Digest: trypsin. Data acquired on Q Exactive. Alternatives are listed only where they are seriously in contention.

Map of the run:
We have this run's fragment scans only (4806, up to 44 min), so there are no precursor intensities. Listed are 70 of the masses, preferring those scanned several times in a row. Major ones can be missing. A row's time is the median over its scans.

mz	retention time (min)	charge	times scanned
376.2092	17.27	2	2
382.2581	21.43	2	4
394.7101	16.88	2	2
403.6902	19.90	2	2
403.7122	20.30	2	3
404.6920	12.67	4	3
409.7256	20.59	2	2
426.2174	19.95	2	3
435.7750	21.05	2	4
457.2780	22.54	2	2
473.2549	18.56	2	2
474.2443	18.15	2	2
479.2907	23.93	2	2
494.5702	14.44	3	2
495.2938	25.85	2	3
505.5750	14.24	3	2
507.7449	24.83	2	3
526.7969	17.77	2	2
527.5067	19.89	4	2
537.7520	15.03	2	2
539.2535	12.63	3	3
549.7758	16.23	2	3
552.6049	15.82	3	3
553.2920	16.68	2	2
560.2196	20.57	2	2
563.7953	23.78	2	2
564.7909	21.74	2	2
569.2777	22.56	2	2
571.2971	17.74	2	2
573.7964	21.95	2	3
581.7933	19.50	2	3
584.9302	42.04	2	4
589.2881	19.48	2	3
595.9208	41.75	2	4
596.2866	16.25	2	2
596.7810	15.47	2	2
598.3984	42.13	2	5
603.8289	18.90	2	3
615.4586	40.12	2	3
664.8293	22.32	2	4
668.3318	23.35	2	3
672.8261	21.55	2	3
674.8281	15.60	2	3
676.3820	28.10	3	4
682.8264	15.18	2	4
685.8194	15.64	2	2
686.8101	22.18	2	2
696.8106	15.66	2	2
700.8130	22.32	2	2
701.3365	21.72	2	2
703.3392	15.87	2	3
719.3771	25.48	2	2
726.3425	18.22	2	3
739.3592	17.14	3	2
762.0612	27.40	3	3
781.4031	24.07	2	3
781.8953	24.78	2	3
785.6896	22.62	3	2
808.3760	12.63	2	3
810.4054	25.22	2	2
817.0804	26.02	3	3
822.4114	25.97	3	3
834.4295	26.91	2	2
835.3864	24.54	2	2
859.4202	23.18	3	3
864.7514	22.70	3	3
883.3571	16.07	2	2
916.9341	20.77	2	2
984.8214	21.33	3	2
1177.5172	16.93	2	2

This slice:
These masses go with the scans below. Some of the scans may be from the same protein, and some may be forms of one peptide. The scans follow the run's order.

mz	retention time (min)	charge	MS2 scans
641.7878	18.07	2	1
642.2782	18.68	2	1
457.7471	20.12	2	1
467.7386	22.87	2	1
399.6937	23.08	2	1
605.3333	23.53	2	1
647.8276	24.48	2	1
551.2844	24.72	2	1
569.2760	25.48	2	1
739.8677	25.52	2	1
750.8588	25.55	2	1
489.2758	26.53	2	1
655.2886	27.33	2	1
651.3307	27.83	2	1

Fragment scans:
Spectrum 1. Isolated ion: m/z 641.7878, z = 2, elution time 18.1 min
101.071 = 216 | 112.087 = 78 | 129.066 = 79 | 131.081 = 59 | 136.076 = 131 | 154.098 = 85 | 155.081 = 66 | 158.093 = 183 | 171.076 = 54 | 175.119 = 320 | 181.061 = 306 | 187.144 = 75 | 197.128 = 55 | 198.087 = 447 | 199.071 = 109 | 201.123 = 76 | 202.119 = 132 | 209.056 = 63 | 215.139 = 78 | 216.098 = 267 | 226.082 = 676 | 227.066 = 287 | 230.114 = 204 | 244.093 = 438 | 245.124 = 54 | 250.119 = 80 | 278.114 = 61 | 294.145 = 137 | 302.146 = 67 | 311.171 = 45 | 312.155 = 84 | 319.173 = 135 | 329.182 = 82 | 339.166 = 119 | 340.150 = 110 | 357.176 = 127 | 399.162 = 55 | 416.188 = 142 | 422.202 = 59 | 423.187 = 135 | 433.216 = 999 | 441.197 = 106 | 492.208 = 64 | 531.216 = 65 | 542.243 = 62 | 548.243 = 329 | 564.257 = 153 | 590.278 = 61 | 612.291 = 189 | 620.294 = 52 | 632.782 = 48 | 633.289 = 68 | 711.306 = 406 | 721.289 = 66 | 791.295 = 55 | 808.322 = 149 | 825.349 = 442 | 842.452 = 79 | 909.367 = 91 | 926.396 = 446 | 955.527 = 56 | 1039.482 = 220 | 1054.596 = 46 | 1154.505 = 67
Assigned peaks: y1 175.119 | y3 319.173 | y4 433.216 | y5 548.243 | y6 711.306 | y7 825.349 | y8 926.396 | y9 1039.482 | y10 1154.505 | b2 244.093 | b3 357.176 | y1-NH3 158.093 | y2-NH3 245.124 | y3-NH3 302.146 | y4-NH3 416.188 | y5-NH3 531.216 | y7-NH3 808.322 | y8-NH3 909.367 | b2-H2O 226.082 | b2-NH3 227.066 | b3-H2O 339.166 | b3-NH3 340.150 | b4-NH3 441.197 | a1 101.071 | a2 216.098 | a3 329.182 | precursor-H2O^2 632.782 | int. LT-CO 187.144 | int. LT-H2O 197.128 | int. LT 215.139 | int. NY-CO 250.119 | int. NY 278.114 | immonium R-NH3 112.087 | immonium Y 136.076 | precursor-H2O^2 iso1 633.289
Assignment: QDLTNYDNGSR
Estimated confidence: confident
Could also be: nothing close

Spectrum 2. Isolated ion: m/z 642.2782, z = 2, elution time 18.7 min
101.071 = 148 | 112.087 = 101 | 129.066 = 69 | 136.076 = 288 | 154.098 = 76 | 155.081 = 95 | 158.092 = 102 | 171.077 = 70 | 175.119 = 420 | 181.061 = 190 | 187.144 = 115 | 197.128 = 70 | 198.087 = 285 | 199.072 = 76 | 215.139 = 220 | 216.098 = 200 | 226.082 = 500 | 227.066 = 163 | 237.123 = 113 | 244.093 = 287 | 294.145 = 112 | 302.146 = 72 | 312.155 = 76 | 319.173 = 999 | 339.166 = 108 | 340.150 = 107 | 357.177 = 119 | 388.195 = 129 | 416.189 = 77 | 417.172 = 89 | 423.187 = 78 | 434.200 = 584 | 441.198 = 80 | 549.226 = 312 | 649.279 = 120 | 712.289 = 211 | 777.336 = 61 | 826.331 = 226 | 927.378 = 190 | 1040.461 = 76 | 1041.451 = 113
Relative to scan 1, this peptide measures about 0.98 Da heavier. Shared peaks include that scan's b2, b3, y1 and y3. Moved by the same mass: that scan's y4 to 434.200, y5 to 549.226, y6 to 712.289, y7 to 826.331, y8 to 927.378.
Assigned peaks: y1 175.119 | y3 319.173 | y4 434.200 | y5 549.226 | y6 712.289 | y7 826.331 | y8 927.378 | y9 1040.461 | b2 244.093 | b3 357.177 | y1-NH3 158.092 | y3-NH3 302.146 | y4-H2O 416.189 | y4-NH3 417.172 | b2-H2O 226.082 | b2-NH3 227.066 | b3-H2O 339.166 | b3-NH3 340.150 | b4-NH3 441.198 | a1 101.071 | a2 216.098 | int. LT-CO 187.144 | int. LT-H2O 197.128 | int. LT 215.139 | immonium R-NH3 112.087 | immonium Y 136.076
Assignment: QDLTNYDN(+0.98)GSR
Estimated confidence: confident
Could also be: nothing close

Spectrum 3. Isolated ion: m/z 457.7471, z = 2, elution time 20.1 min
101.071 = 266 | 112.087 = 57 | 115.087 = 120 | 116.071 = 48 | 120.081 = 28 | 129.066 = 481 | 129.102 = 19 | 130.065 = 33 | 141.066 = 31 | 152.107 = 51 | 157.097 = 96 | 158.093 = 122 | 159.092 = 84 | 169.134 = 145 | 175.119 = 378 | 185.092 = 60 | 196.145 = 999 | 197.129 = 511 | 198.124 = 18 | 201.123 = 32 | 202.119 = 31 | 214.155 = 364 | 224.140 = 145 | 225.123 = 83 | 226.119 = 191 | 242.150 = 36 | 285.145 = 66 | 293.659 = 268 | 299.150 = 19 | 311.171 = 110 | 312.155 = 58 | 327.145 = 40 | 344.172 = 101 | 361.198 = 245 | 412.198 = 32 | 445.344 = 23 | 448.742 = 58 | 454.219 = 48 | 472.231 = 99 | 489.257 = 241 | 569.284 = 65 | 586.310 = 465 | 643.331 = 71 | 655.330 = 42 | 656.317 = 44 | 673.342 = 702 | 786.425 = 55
Assigned peaks: y1 175.119 | y2 361.198 | y3 489.257 | y4 586.310 | y4^2 293.659 | y5 673.342 | y6 786.425 | b2 242.150 | y1-NH3 158.093 | y2-NH3 344.172 | y3-NH3 472.231 | y4-NH3 569.284 | y4-NH3^2 285.145 | y5-H2O 655.330 | y5-NH3 656.317 | b2-H2O 224.140 | b2-NH3 225.123 | b3-H2O 311.171 | b3-NH3 312.155 | a1 101.071 | a2 214.155 | precursor-H2O^2 448.742 | int. SP-CO 157.097 | int. SP 185.092 | int. PQ-CO 198.124 | int. IS 201.123 | int. PQ 226.119 | int. PQW 412.198 | immonium R-NH3 112.087 | immonium W 159.092
Assignment: QISPQWR
Estimated confidence: confident
Could also be: nothing close

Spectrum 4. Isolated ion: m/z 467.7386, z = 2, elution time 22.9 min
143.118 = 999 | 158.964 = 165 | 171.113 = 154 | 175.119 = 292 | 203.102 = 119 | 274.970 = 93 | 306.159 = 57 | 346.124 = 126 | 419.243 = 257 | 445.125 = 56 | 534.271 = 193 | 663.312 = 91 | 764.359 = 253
Assigned peaks: y1 175.119 | y2 306.159 | y3 419.243 | y4 534.271 | y5 663.312 | y6 764.359 | b2 171.113 | a2 143.118 | int. TED 346.124
Assignment: GITEDLMR
Estimated confidence: confident
Could also be: nothing close

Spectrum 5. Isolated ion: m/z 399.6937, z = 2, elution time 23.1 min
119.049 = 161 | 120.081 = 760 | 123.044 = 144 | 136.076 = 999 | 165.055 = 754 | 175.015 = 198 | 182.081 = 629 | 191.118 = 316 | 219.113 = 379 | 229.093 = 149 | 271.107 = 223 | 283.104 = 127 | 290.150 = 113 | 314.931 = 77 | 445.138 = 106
Assigned peaks: y1 182.081 | b2 219.113 | b3 290.150 | a2 191.118 | int. NN 229.093 | immonium F 120.081 | immonium Y 136.076
Assignment: FAANNVY
Estimated confidence: fairly confident
Could also be: nothing close

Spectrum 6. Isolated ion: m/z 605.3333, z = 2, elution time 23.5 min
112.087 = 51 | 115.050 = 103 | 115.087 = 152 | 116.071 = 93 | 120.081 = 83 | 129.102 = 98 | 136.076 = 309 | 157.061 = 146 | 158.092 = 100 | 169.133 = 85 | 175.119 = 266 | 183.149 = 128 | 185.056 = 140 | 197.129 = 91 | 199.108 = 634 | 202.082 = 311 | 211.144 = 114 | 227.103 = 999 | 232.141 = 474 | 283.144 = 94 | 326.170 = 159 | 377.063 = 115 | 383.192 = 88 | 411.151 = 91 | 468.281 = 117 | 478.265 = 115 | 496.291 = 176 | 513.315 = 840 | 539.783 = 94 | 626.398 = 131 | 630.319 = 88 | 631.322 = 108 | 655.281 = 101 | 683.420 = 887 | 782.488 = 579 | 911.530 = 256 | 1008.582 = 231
Assigned peaks: y1 175.119 | y2 232.141 | y5 513.315 | y6 626.398 | y7 683.420 | y8 782.488 | y9 911.530 | y10 1008.582 | b2 202.082 | y1-NH3 158.092 | y5-NH3 496.291 | b2-NH3 185.056 | b4-NH3 411.151 | int. LP-CO 183.149 | int. PE-CO 199.108 | int. LP 211.144 | int. PE 227.103 | int. PEV 326.170 | int. PEVG 383.192 | immonium R-NH3 112.087
Assignment: SNPEVGLPLAGR
Estimated confidence: confident
Could also be: nothing close

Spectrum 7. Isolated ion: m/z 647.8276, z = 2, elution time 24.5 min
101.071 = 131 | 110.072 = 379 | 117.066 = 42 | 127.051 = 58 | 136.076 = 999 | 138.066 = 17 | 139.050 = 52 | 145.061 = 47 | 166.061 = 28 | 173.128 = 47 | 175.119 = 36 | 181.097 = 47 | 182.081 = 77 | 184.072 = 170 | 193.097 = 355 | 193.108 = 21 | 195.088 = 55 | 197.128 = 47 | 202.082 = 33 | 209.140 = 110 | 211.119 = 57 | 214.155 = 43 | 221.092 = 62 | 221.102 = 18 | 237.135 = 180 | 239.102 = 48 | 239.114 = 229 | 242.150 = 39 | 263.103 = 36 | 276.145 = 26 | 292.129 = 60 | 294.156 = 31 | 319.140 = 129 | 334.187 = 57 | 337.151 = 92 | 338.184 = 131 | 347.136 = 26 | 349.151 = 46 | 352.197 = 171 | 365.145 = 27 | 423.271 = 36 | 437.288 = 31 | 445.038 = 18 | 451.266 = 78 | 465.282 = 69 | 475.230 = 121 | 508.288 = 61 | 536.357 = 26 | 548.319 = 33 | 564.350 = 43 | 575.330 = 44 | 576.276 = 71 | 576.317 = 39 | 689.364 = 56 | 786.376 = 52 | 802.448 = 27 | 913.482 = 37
Assigned peaks: y1 182.081 | y2 239.102 | y4 475.230 | y5 576.276 | y6 689.364 | y7 802.448 | b2 145.061 | b3 202.082 | b4 365.145 | y2-H2O 221.092 | y8-NH3 913.482 | b2-H2O 127.051 | b3-H2O 184.072 | b4-H2O 347.136 | a2 117.066 | a4 337.151 | int. HV-CO 209.140 | int. TH-CO 211.119 | int. QI-CO 214.155 | int. TH-H2O 221.102 | int. HV 237.135 | int. TH 239.114 | int. QI 242.150 | int. YQ 292.129 | int. HVG 294.156 | int. ITH-H2O 334.187 | int. THV 338.184 | int. GYQ 349.151 | int. ITH 352.197 | int. ITHV 451.266 | int. IITH 465.282 | immonium Q 101.071 | immonium H 110.072 | immonium Y 136.076
Assignment: GSGYQIITHVGY
Estimated confidence: confident
Could also be: nothing close

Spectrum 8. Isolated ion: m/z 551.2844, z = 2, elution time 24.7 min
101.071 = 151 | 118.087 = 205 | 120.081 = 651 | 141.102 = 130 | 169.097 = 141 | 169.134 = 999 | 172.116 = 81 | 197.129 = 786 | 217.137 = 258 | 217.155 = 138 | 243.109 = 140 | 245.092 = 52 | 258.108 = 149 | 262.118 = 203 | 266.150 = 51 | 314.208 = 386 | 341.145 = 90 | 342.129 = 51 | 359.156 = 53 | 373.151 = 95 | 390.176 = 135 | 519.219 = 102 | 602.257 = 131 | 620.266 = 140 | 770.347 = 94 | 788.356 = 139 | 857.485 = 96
Assigned peaks: y1 118.087 | y2 217.155 | y3 314.208 | b2 262.118 | b3 390.176 | b4 519.219 | b5 620.266 | b7 788.356 | b2-NH3 245.092 | b3-NH3 373.151 | b5-H2O 602.257 | b7-H2O 770.347 | int. PA-CO 141.102 | int. PA 169.097 | int. PV-CO 169.134 | int. PV 197.129 | int. NQ 243.109 | int. QE 258.108 | int. PAP 266.150 | int. QET-H2O 341.145 | int. QET 359.156 | immonium Q 101.071 | immonium F 120.081
Assignment: FNQETPAPVV
Estimated confidence: confident
Could also be: nothing close

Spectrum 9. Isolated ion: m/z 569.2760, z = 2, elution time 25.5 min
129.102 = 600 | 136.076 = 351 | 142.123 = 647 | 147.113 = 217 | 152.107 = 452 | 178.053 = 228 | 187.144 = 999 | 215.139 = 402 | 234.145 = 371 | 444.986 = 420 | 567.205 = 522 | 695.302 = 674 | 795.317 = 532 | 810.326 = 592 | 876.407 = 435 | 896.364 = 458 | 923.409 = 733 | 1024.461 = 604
Assigned peaks: y1 147.113 | y2 234.145 | y5 695.302 | y6 810.326 | y7 923.409 | y8 1024.461 | b2 215.139 | y1-H2O 129.102 | a2 187.144 | immonium Y 136.076
Assignment: LTIDFYESK and a sodium ion in place of a proton (+21.982 Da), position not fixed by the fragments
Estimated confidence: fairly confident
Could also be: nothing close

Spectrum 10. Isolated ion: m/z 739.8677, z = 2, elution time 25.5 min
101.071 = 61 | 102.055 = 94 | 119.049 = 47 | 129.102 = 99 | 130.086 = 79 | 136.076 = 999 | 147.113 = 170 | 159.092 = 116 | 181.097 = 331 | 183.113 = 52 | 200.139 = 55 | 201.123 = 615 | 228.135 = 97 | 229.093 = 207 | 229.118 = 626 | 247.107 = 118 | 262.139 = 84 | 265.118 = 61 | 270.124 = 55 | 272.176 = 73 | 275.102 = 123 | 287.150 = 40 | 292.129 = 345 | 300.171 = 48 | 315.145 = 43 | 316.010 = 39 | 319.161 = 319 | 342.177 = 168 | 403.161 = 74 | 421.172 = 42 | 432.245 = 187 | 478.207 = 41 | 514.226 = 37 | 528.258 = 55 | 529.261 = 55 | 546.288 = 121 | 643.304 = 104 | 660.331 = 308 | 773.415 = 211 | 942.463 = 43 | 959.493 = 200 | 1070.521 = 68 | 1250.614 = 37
Assigned peaks: y1 147.113 | y2 262.139 | y3 319.161 | y4 432.245 | y5 546.288 | y6 660.331 | y7 773.415 | y8 959.493 | y10 1250.614 | b2 229.118 | y1-H2O 129.102 | y1-NH3 130.086 | y5-NH3 529.261 | y6-NH3 643.304 | y8-NH3 942.463 | y9-NH3 1070.521 | a2 201.123 | int. IN-CO 200.139 | int. IN 228.135 | int. NN 229.093 | int. WI-CO 272.176 | int. QW-CO 287.150 | int. YQ 292.129 | int. WI 300.171 | int. QW 315.145 | int. INN 342.177 | int. EYQ-H2O 403.161 | int. EYQ 421.172 | int. YQW 478.207 | int. WINN 528.258 | immonium Q 101.071 | immonium E 102.055 | immonium Y 136.076 | immonium W 159.092
Assignment: VEYQWINNIGDK
Estimated confidence: confident
Could also be: nothing close

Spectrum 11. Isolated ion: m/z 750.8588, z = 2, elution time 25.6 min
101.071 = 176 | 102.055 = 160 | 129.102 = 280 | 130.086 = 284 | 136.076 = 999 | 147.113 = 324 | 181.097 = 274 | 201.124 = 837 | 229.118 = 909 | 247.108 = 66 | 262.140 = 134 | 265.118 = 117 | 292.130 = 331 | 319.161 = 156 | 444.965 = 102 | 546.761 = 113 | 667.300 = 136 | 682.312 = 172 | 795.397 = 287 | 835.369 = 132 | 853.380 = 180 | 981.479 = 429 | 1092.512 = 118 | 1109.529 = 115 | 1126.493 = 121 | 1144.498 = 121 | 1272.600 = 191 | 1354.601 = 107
Assigned peaks: -
Assignment: unidentified

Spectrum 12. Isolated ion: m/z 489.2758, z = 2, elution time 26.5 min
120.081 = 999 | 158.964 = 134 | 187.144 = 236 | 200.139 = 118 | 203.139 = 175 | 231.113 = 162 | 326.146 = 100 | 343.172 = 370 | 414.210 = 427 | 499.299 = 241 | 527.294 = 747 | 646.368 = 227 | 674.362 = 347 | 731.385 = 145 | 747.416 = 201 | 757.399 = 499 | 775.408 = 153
Assigned peaks: y2 203.139 | b3 343.172 | b4 414.210 | b5 527.294 | b6 674.362 | b7 775.408 | b3-NH3 326.146 | b7-H2O 757.399 | a5 499.299 | a6 646.368 | a7 747.416 | immonium F 120.081
Assignment: RADAIFTLA
Estimated confidence: confident
Could also be: nothing close

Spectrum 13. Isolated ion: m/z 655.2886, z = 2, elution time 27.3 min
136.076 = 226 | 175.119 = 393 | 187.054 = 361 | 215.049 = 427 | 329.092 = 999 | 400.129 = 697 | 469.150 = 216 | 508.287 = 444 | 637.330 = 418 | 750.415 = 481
Assigned peaks: y1 175.119 | y4 508.287 | y5 637.330 | y6 750.415 | b2 215.049 | b3 329.092 | b4 400.129 | a2 187.054 | immonium Y 136.076
Assignment: C(+39.99)ANAC(+57.02)IEIGYR
Estimated confidence: leaning
Could also be: nothing close

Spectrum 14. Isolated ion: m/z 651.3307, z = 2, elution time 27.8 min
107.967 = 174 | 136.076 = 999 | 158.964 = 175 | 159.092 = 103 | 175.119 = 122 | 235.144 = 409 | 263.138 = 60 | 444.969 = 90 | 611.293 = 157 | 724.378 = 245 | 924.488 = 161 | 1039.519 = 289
Assigned peaks: y1 175.119 | y4 611.293 | y5 724.378 | y7 924.488 | y8 1039.519 | b2 263.138 | a2 235.144 | immonium Y 136.076 | immonium W 159.092
Assignment: VYDSLLWYSR
Estimated confidence: confident
Could also be: nothing close

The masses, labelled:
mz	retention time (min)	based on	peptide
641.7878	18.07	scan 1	QDLTNYDNGSR
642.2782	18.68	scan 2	QDLTNYDN(+0.98)GSR
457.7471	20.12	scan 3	QISPQWR
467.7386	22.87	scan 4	GITEDLMR
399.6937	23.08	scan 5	FAANNVY
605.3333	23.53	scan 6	SNPEVGLPLAGR
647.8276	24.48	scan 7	GSGYQIITHVGY
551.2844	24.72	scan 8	FNQETPAPVV
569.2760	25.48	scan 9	LTIDFYESK with a sodium ion in place of a proton (+21.982 Da) (unlocalised)
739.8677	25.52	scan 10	VEYQWINNIGDK
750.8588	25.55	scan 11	no label
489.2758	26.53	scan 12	RADAIFTLA
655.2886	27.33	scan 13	C(+39.99)ANAC(+57.02)IEIGYR (uncertain)
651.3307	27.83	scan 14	VYDSLLWYSR